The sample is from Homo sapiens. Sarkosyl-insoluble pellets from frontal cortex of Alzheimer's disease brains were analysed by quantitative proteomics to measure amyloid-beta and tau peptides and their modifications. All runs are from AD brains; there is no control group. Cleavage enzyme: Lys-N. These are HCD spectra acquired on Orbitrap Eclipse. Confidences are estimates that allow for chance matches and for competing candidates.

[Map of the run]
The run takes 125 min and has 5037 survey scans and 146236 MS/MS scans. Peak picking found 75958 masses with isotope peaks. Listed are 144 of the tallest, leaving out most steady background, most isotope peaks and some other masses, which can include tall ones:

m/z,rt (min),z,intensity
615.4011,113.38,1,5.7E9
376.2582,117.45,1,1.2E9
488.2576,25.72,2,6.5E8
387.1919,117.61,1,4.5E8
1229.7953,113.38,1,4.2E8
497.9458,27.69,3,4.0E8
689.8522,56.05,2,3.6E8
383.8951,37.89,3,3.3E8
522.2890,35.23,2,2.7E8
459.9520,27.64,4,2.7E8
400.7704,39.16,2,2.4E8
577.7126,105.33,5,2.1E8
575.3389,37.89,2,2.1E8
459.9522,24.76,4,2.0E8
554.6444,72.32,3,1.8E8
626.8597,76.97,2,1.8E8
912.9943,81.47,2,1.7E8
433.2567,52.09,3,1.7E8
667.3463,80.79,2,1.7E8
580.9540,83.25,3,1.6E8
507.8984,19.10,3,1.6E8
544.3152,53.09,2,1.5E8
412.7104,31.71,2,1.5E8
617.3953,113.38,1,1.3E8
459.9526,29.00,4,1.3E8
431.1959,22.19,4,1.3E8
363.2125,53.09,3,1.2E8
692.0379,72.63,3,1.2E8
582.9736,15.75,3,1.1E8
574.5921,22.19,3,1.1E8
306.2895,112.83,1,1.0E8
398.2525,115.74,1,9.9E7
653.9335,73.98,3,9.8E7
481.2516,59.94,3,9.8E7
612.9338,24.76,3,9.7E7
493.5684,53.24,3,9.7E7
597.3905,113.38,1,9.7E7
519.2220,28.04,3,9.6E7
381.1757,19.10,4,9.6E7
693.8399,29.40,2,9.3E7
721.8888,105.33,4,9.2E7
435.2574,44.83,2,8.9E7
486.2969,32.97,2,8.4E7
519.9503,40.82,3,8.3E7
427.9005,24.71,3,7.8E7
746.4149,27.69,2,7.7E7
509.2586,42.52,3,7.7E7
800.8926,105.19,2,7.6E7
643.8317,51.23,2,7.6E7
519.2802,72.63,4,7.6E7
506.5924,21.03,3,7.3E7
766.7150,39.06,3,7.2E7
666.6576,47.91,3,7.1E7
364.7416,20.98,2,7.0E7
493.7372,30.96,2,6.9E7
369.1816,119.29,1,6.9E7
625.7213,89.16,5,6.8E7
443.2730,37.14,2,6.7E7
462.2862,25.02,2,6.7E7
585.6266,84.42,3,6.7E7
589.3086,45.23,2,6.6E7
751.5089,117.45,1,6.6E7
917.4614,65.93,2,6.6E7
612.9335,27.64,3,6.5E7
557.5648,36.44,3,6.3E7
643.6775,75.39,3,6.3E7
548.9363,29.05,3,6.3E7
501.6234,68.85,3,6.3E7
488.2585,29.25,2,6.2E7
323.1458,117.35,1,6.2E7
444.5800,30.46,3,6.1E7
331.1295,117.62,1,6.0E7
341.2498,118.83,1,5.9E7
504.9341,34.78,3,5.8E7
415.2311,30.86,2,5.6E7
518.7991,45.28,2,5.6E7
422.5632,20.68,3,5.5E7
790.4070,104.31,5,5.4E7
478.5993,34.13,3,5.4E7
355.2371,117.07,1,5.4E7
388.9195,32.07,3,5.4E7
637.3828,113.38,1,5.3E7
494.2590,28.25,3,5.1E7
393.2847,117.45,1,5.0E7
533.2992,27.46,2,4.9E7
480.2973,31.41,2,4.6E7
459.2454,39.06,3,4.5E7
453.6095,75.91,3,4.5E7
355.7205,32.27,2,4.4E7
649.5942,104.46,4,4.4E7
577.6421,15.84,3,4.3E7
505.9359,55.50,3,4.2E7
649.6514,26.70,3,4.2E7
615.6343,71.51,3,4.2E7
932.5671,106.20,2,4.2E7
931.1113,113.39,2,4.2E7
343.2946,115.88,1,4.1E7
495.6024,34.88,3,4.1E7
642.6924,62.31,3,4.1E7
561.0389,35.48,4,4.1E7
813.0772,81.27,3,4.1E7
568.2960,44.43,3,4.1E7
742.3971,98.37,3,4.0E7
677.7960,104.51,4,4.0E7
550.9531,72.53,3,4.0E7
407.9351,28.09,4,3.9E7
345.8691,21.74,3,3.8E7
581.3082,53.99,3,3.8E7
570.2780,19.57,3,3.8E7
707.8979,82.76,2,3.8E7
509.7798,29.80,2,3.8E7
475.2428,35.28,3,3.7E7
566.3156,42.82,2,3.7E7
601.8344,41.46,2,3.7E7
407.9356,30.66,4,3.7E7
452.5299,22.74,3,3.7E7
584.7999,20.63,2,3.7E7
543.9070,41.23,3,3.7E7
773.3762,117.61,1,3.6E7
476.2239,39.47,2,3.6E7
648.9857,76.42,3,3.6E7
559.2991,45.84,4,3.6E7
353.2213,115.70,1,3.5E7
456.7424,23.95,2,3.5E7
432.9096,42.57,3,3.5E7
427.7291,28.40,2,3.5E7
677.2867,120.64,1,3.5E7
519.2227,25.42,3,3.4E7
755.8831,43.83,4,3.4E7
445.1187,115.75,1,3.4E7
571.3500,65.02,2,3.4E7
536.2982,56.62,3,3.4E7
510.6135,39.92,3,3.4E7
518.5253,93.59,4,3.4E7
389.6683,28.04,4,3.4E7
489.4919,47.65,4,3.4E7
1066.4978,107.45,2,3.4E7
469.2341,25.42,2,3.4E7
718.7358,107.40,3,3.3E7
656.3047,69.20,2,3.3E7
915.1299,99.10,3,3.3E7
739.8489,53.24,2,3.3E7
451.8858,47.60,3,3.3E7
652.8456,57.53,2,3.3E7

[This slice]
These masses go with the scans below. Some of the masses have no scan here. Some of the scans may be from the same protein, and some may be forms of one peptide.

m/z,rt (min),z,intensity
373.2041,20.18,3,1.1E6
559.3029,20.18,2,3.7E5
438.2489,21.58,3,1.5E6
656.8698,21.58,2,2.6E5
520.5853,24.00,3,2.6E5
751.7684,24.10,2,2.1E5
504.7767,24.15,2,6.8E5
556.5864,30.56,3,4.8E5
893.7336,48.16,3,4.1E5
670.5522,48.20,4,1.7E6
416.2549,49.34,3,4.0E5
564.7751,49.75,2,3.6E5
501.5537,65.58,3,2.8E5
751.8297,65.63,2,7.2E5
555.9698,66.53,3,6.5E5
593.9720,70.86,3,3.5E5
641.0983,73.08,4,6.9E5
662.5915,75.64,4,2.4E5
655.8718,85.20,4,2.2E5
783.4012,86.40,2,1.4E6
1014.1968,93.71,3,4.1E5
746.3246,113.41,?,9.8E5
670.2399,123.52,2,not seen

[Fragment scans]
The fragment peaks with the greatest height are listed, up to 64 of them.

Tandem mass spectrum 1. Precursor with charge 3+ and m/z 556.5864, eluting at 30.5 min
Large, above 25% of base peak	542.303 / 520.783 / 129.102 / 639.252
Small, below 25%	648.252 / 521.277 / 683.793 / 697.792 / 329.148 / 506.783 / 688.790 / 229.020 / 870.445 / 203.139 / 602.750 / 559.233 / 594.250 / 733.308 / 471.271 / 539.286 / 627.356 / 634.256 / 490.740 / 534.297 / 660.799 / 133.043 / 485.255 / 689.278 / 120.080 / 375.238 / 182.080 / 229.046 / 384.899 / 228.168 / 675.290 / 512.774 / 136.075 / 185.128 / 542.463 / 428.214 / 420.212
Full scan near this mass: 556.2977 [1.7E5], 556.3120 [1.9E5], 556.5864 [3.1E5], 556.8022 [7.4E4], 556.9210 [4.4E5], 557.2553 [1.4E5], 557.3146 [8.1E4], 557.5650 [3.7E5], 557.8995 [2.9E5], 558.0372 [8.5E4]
Marked peaks:
  203.139 y2
  648.252 b11(2+)
  697.792 b12(2+)
  733.308 b13(2+)
  185.128 y2-H2O
  639.252 b11-H2O(2+)
  688.790 b12-H2O(2+)
  689.278 b12-NH3(2+)
  133.043 imm. C(cam)
Putative IDs:
1. KRQDDC(cam)TGSC(cam)SVALA: 0.60
From: Ankyrin-2 (ANK2, Q01484), if the peptide is right

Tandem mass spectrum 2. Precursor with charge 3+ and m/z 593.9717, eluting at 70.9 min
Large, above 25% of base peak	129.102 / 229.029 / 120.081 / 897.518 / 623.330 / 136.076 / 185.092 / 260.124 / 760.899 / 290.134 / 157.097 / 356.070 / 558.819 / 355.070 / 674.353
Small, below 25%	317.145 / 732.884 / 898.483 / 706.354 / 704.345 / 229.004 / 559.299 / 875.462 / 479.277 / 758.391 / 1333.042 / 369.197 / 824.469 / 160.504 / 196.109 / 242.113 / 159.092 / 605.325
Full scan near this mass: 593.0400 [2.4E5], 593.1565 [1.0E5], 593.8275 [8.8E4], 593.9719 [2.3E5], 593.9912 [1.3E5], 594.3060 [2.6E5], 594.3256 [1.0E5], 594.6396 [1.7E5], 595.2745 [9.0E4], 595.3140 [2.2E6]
Marked peaks:
  260.124 y3
  317.145 y4
  875.462 b7
  558.819 b9(2+)
  623.330 b10(2+)
  760.899 b13(2+)
  242.113 y3-H2O
  120.081 imm. F
Putative IDs:
1. KRELFSNLQEFAGPSG: 0.90
From: Thiol S-methyltransferase TMT1A (TMT1A, Q9H8H3)

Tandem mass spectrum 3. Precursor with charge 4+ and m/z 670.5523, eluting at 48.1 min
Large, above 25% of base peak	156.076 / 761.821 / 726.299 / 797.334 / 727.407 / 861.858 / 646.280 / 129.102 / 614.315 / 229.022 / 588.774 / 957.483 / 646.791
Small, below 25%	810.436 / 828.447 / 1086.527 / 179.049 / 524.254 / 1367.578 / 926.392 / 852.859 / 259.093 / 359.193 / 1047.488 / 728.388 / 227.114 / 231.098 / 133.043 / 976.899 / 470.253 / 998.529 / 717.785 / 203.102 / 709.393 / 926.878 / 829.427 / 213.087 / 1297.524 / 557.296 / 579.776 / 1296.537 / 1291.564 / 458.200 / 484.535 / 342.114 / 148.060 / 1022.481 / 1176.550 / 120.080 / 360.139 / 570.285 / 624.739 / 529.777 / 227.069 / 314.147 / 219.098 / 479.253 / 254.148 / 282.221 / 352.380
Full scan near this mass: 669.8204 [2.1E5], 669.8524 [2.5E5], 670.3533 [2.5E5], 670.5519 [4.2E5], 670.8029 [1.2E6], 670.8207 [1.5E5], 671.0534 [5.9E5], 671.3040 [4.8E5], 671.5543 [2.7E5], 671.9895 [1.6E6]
Marked peaks:
  156.076 y1
  227.114 y2
  314.147 y3
  458.200 y5
  1047.488 y10
  524.254 y10(2+)
  1176.550 y11
  588.774 y11(2+)
  1291.564 y12
  646.280 y12(2+)
  726.299 y13(2+)
  484.535 y13(3+)
  761.821 y14(2+)
  797.334 y15(2+)
  861.858 y16(2+)
  926.392 y17(2+)
  976.899 y18(2+)
  359.193 b3
  557.296 b5
  614.315 b6
  727.407 b7
  828.447 b8
  957.483 b9
  479.253 b9(2+)
  1086.527 b10
  579.776 y11-H2O(2+)
  717.785 y13-NH3(2+)
  852.859 y16-H2O(2+)
  709.393 b7-H2O
  810.436 b8-H2O
  570.285 b11-H2O(2+)
  203.102 internal ET-CO
  213.087 internal ET-H2O
  231.098 internal ET
  259.093 internal EE
  360.139 internal TEE
  120.080 imm. F
  133.043 imm. C(cam)
Putative IDs:
1. KETPTGLTEEAAC(cam)DEGQRTFGSSAH: 0.99
From: Ankyrin-2 (ANK2, Q01484)

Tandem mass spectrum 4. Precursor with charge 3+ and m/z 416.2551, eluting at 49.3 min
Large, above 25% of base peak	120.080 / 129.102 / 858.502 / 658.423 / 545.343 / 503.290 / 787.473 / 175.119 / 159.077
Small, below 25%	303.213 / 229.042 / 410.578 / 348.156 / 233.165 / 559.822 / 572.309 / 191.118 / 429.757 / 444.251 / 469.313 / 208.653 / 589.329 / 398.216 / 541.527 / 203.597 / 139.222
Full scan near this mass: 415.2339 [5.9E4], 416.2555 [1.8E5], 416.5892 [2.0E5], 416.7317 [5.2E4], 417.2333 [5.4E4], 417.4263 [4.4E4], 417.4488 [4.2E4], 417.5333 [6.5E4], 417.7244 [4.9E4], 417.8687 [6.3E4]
Marked peaks:
  175.119 y1
  303.213 y2
  208.653 y3(2+)
  545.343 y4
  658.423 y5
  787.473 y6
  858.502 y7
  429.757 y7(2+)
  503.290 y8(2+)
  589.329 b5
  572.309 b5-NH3
  410.578 parent-NH3(3+)
  348.156 internal FAE
  120.080 imm. F
Putative IDs:
1. KLFAELEIKR: 0.99
From: DnaJ homolog subfamily C member 8 (DNAJC8, O75937)

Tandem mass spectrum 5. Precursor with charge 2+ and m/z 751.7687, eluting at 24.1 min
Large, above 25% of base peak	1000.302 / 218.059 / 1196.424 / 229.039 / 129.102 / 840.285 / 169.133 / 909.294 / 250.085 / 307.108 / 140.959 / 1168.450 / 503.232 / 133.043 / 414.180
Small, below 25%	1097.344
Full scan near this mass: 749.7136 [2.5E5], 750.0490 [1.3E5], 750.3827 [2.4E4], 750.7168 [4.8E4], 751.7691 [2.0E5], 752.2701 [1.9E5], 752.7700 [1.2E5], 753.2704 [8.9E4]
Marked peaks:
  250.085 y2
  307.108 y3
  503.232 y5
  840.285 b6
  1000.302 b7
  1097.344 b8
  1196.424 b9
  218.059 internal GC(cam)
  414.180 internal C(cam)PVG
  133.043 imm. C(cam)
Putative IDs:
1. (cam)-KSC(cam)C(cam)SC(cam)C(cam)PVGC(cam)A: 0.25
2. K(cam)SC(cam)C(cam)SC(cam)C(cam)PVGC(cam)A: 0.05
Same sequence; the site is what is uncertain.
From: Metallothionein-2 (MT2A, P02795) (or a close relative), if the peptide is right

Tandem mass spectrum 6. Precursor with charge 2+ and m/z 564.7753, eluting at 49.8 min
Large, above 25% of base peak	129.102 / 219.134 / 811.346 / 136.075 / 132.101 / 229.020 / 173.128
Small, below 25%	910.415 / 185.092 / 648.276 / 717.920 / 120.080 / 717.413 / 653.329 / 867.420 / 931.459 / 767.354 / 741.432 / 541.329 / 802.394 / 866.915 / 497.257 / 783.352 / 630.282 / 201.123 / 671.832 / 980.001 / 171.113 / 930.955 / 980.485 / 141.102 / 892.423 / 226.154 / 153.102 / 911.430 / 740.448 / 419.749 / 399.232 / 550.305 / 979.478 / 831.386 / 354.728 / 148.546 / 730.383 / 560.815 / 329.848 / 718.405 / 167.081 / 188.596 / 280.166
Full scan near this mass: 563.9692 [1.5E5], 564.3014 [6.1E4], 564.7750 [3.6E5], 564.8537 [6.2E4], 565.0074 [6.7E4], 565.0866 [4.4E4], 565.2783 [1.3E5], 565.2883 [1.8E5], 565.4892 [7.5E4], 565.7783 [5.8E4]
Marked peaks:
  132.101 y1
  219.134 y2
  648.276 b6
  811.346 b7
  910.415 b8
  201.123 y2-H2O
  783.352 a7
  136.075 imm. Y
Putative IDs:
1. KESDTSYVSL: 0.90
From: C-reactive protein (CRP, P02741)

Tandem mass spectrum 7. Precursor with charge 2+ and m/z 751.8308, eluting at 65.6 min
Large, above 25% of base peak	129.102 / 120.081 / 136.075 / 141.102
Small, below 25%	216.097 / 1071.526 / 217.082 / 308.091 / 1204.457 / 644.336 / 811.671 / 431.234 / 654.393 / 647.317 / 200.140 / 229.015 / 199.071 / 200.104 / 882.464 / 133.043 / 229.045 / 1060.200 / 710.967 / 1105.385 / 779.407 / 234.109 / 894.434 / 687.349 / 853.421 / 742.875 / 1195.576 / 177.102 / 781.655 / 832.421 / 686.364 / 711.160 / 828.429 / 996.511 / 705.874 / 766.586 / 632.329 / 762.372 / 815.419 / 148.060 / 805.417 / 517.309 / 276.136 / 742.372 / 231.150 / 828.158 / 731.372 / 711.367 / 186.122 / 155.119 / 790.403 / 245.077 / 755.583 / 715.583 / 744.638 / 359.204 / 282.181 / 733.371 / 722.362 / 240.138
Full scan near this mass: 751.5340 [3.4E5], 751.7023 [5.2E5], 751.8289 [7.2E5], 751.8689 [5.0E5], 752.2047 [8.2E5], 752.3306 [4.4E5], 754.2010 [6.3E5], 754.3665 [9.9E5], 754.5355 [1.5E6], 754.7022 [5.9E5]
Marked peaks:
  148.060 y1
  308.091 y2
  517.309 b4
  632.329 b5
  779.407 b6
  1195.576 b11
  240.138 b2-NH3
  762.372 b6-NH3
  120.081 imm. F
  133.043 imm. C(cam)
Putative IDs:
1. KQFLDFGSSNAC(cam)E: 0.90
From: [Pyruvate dehydrogenase (acetyl-transferring)] kinase isozyme 2, mitochondrial (PDK2, Q15119)

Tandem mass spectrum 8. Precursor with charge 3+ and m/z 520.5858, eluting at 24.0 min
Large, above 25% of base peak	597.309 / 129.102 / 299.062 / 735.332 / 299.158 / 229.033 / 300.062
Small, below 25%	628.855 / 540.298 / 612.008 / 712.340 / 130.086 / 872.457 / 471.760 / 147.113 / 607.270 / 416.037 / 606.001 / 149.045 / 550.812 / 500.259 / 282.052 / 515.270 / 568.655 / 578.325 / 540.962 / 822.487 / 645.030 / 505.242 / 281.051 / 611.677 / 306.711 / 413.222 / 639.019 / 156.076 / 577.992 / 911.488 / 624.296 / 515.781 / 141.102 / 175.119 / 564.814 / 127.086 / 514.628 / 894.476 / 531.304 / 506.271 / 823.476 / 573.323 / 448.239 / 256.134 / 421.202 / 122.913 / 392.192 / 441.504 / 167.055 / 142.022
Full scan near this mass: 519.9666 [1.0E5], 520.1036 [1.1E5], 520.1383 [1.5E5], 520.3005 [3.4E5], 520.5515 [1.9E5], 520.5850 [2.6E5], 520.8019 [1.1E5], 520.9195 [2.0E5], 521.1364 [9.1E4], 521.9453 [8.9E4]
Marked peaks:
  175.119 y1
  413.222 y3
  500.259 y4
  597.309 y5
  299.158 y5(2+)
  712.340 y6
  421.202 b3
  607.270 b5
  735.332 b6
Putative IDs:
1. KEYGEQIDPSTHR: 0.99
From: Protein canopy homolog 2 (CNPY2, Q9Y2B0)

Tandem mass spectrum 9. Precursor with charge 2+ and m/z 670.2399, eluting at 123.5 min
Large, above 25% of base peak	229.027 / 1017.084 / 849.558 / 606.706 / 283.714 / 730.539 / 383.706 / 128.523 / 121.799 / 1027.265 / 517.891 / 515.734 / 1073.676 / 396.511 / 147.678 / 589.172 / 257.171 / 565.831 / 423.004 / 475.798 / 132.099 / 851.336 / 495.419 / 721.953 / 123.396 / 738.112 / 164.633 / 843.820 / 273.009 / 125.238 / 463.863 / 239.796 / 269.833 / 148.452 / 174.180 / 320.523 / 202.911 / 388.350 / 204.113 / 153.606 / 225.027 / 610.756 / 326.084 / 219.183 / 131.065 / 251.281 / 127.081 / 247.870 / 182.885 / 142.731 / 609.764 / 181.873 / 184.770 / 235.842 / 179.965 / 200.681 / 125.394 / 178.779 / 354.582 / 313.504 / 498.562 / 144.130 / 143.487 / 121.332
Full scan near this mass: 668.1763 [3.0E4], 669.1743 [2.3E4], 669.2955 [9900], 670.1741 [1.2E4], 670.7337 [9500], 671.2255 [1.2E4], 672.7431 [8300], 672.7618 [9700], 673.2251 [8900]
Marked peaks: no assignments
Putative IDs: no confident match

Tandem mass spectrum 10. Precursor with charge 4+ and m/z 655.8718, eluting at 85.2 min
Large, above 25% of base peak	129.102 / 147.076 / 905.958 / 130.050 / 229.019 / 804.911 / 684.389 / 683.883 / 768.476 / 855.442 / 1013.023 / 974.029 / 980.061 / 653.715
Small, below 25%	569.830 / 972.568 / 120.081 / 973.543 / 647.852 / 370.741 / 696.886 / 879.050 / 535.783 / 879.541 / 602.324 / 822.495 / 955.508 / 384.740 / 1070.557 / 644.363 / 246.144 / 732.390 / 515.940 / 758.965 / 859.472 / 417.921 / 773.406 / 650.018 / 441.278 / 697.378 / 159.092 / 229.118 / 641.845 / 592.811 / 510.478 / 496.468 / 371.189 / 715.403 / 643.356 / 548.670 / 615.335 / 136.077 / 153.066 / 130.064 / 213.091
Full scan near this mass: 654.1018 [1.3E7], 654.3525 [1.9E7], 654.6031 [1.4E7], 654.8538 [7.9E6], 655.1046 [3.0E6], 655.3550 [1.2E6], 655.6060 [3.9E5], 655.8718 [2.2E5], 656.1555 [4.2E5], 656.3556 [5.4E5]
Marked peaks:
  147.076 y1
  246.144 y2
  822.495 b14(2+)
  548.670 b14(3+)
  879.050 b15(2+)
  980.061 b17(2+)
  653.715 b17(3+)
  130.050 y1-NH3
  229.118 y2-NH3
Putative IDs:
1. KLPVKVPLQRVEQQLSDLDTSVQ: 0.60
From: Ankyrin-2 (ANK2, Q01484), if the peptide is right

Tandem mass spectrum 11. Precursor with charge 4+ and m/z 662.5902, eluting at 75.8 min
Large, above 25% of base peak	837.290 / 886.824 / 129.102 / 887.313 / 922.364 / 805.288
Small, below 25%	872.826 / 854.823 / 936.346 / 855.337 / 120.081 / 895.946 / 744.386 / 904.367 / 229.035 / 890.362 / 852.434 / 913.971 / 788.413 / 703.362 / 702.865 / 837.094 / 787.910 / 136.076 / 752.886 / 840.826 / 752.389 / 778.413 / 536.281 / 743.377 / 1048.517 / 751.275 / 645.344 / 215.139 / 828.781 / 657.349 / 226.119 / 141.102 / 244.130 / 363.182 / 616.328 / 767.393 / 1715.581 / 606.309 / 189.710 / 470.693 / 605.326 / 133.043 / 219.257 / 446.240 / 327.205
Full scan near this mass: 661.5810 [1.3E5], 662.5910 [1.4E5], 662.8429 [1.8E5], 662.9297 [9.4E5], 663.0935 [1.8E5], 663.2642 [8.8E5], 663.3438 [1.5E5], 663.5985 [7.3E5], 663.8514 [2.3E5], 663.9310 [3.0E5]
Marked peaks:
  363.182 y3
  606.309 y6
  645.344 y13(2+)
  702.865 y14(2+)
  752.389 y15(2+)
  787.910 y16(2+)
  852.434 y17(2+)
  895.946 y18(2+)
  244.130 b2
  616.328 b6
  744.386 b7
  743.377 y15-H2O(2+)
  226.119 b2-H2O
  703.362 y14(2+)+i
  752.886 y15(2+)+i
  788.413 y16(2+)+i
Putative IDs:
1. KDTVATQLSEAVDATRGAVQSGVDKT: 0.90
From: Perilipin-3 (PLIN3, O60664)

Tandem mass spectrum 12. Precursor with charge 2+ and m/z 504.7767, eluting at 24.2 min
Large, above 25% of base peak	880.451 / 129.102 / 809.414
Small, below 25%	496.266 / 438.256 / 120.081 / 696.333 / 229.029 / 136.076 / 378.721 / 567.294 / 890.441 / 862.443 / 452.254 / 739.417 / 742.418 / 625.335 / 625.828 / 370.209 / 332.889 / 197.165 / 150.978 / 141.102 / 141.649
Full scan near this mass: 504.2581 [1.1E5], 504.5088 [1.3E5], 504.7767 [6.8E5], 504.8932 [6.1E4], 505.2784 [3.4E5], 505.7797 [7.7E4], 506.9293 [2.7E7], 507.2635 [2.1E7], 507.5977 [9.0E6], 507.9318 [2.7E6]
Marked peaks:
  567.294 y5
  696.333 y6
  809.414 y7
  880.451 y8
  378.721 b7(2+)
  452.254 b8(2+)
  862.443 y8-H2O
  739.417 b7-NH3
  370.209 b7-NH3(2+)
  496.266 parent-NH3(2+)
  120.081 imm. F
Putative IDs:
1. KALERASFS: 0.99
From: Thiol S-methyltransferase TMT1A (TMT1A, Q9H8H3)

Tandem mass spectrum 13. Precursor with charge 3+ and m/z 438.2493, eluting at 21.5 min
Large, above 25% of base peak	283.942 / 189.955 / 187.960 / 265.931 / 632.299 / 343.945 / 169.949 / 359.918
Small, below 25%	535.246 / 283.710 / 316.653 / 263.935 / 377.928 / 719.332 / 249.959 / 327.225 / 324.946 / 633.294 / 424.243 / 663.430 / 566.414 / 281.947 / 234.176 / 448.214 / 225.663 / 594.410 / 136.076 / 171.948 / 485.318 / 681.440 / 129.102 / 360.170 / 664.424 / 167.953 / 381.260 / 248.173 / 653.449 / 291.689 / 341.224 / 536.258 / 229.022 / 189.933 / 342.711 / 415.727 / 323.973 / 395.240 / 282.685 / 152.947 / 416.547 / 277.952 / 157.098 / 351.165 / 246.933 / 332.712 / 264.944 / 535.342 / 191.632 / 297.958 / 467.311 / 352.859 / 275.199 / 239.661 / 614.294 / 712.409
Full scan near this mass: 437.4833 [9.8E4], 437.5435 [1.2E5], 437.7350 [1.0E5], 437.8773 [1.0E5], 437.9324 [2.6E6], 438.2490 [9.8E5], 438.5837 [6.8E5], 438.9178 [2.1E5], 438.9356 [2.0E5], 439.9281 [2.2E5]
Marked peaks:
  448.214 y4
  535.246 y5
  632.299 y6
  316.653 y6(2+)
  719.332 y7
  360.170 y7(2+)
  248.173 b4(2+)
  594.410 b5
  681.440 b6
  341.224 b6(2+)
  614.294 y6-H2O
  351.165 y7-H2O(2+)
  381.260 b3-NH3
  239.661 b4-NH3(2+)
  663.430 b6-H2O
  332.712 b6-NH3(2+)
  566.414 a5
  653.449 a6
Putative IDs:
1. KRLPVSPSGRTD: 0.90
From: Ankyrin-2 (ANK2, Q01484)

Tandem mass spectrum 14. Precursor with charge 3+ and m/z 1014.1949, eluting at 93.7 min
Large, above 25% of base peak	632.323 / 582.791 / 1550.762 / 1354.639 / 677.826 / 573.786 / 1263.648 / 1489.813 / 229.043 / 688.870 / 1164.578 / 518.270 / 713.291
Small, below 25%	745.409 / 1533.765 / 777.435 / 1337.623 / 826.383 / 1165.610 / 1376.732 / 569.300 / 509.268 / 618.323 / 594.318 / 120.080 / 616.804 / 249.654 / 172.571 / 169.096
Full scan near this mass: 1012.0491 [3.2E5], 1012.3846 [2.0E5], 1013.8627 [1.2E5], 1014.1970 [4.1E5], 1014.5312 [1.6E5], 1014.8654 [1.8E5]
Marked peaks:
  1164.578 y9
  582.791 y9(2+)
  1263.648 b10
  632.323 b10(2+)
  1376.732 b11
  688.870 b11(2+)
  573.786 y9-H2O(2+)
  120.080 imm. F
Putative IDs:
1. KRMFESENKILSKEGVIHFLELYET: 0.60
From: tRNA (guanosine(18)-2'-O)-methyltransferase TARBP1 (TARBP1, Q13395), if the peptide is right

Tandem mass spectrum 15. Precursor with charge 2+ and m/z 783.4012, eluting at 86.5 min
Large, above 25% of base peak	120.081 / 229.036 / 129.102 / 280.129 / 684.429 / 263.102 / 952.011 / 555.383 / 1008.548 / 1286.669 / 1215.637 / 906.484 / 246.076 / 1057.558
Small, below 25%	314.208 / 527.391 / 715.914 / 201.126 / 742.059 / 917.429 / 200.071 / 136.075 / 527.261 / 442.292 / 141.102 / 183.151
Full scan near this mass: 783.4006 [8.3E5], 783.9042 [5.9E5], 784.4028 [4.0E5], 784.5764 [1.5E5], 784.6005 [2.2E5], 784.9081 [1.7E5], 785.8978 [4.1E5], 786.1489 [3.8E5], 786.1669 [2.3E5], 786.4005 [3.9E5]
Marked peaks:
  280.129 y2
  555.383 b5
  684.429 b6
  1057.558 b10
  1215.637 b12
  1286.669 b13
  263.102 y2-NH3
  527.391 a5
  314.208 internal LSL
  120.081 imm. F
Putative IDs:
1. KLSLLEVGC(cam)GTGANF: 0.90
From: Thiol S-methyltransferase TMT1A (TMT1A, Q9H8H3)

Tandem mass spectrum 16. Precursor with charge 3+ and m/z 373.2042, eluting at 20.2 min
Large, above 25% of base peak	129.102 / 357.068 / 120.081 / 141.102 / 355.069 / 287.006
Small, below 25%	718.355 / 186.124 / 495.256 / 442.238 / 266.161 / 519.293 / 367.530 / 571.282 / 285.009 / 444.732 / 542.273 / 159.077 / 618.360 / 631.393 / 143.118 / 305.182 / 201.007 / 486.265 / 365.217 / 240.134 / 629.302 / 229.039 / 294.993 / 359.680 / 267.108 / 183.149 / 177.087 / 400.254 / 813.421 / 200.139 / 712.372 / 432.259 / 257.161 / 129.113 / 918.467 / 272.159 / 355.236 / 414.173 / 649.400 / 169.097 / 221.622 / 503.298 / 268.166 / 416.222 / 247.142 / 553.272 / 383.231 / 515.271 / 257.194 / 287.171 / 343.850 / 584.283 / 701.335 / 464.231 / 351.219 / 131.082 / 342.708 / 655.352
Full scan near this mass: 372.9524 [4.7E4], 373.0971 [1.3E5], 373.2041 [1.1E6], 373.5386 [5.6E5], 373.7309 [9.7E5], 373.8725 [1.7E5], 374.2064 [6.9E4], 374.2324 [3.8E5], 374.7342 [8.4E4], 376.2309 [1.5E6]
Marked peaks:
  177.087 y2
  305.182 y3
  442.238 y4
  221.622 y4(2+)
  571.282 y5
  718.355 y6
  359.680 y6(2+)
  416.222 y7(2+)
  444.732 y8(2+)
  495.256 y9(2+)
  287.171 b3
  400.254 b4
  813.421 b7
  159.077 y2-H2O
  553.272 y5-H2O
  701.335 y6-NH3
  383.231 b4-NH3
  367.530 parent-NH3(3+)
  272.159 internal TGL
  542.273 internal FEHK
  120.081 imm. F
Putative IDs:
1. KTGLFEHKSA: 0.99
From: Ankyrin-2 (ANK2, Q01484)

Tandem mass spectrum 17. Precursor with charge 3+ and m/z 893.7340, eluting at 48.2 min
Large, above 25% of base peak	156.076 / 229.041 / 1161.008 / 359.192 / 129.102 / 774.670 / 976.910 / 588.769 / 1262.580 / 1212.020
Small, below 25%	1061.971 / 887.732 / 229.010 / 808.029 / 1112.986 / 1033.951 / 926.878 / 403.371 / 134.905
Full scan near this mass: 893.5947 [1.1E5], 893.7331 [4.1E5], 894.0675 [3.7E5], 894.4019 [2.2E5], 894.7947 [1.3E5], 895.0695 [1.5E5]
Same neutral mass as scan 3, at another charge and at about the same time. The peaks in common include that scan's b3, y1, y11(2+) and y18(2+).
Marked peaks:
  156.076 y1
  588.769 y11(2+)
  976.910 y18(2+)
  1061.971 y20(2+)
  1161.008 y22(2+)
  808.029 y23(3+)
  359.192 b3
  1262.580 b24(2+)
  887.732 parent-H2O(3+)
Putative IDs:
1. KETPTGLTEEAAC(cam)DEGQRTFGSSAH: 0.60
From: Ankyrin-2 (ANK2, Q01484), if the peptide is right

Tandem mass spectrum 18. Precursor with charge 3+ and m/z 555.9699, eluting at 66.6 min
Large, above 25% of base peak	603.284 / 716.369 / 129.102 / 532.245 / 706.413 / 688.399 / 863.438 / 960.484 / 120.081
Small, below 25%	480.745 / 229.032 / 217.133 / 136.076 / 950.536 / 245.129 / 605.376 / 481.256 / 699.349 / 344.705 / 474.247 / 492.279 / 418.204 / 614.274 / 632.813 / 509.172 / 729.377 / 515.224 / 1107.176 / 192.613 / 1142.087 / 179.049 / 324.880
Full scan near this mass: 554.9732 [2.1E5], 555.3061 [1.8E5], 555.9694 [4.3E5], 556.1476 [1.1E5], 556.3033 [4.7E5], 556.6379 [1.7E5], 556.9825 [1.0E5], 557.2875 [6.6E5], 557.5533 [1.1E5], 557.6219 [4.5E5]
Marked peaks:
  418.204 y3
  532.245 y4
  603.284 y5
  716.369 y6
  863.438 y7
  960.484 y8
  480.745 y8(2+)
  492.279 b4
  605.376 b5
  706.413 b6
  950.536 b8
  515.224 y4-NH3
  699.349 y6-NH3
  688.399 b6-H2O
  344.705 b6-H2O(2+)
  217.133 internal PF-CO
  245.129 internal PF
  120.081 imm. F
  136.076 imm. Y
Putative IDs:
1. KVYTLTPFLANNRE: 0.99
From: Beta-arrestin-1 (ARRB1, P49407)

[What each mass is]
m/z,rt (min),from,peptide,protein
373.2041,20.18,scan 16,KTGLFEHKSA,ANK2
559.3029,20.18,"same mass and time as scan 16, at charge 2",KTGLFEHKSA,ANK2
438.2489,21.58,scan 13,KRLPVSPSGRTD,ANK2
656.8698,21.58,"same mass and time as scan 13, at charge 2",KRLPVSPSGRTD,ANK2
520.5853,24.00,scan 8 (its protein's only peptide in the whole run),KEYGEQIDPSTHR,CNPY2 (rests on one peptide)
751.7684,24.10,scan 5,(cam)-KSC(cam)C(cam)SC(cam)C(cam)PVGC(cam)A (only a guess),"MT2A (or a close relative), if the peptide is right"
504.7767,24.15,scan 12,KALERASFS,TMT1A
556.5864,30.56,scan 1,KRQDDC(cam)TGSC(cam)SVALA (uncertain),"ANK2, if the peptide is right"
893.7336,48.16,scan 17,KETPTGLTEEAAC(cam)DEGQRTFGSSAH (uncertain),"ANK2, if the peptide is right"
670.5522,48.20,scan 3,KETPTGLTEEAAC(cam)DEGQRTFGSSAH,ANK2
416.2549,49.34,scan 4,KLFAELEIKR,DNAJC8
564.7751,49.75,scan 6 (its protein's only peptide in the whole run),KESDTSYVSL,CRP (rests on one peptide)
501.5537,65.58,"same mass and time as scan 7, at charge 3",KQFLDFGSSNAC(cam)E,PDK2
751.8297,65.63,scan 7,KQFLDFGSSNAC(cam)E,PDK2
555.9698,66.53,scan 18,KVYTLTPFLANNRE,ARRB1
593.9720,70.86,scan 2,KRELFSNLQEFAGPSG,TMT1A
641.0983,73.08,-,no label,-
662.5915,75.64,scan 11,KDTVATQLSEAVDATRGAVQSGVDKT,PLIN3
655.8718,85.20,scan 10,KLPVKVPLQRVEQQLSDLDTSVQ (uncertain),"ANK2, if the peptide is right"
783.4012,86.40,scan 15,KLSLLEVGC(cam)GTGANF,TMT1A
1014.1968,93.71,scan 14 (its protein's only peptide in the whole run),KRMFESENKILSKEGVIHFLELYET (uncertain),"TARBP1, if the peptide is right (rests on one peptide)"
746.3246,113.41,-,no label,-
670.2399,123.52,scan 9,no label,-

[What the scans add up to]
- Scans 2, 12 and 15: 3 peptides of Thiol S-methyltransferase TMT1A (TMT1A, Q9H8H3). These scans cover residues 55-85 and 210-218 of its 244 residues.
- Scans 3, 13 and 16: 3 peptides of Ankyrin-2 (ANK2, Q01484). These scans cover residues 1935-1946, 2007-2016 and 2337-2361 of its 3957 residues. Scans 1, 10 and 17 may belong here too.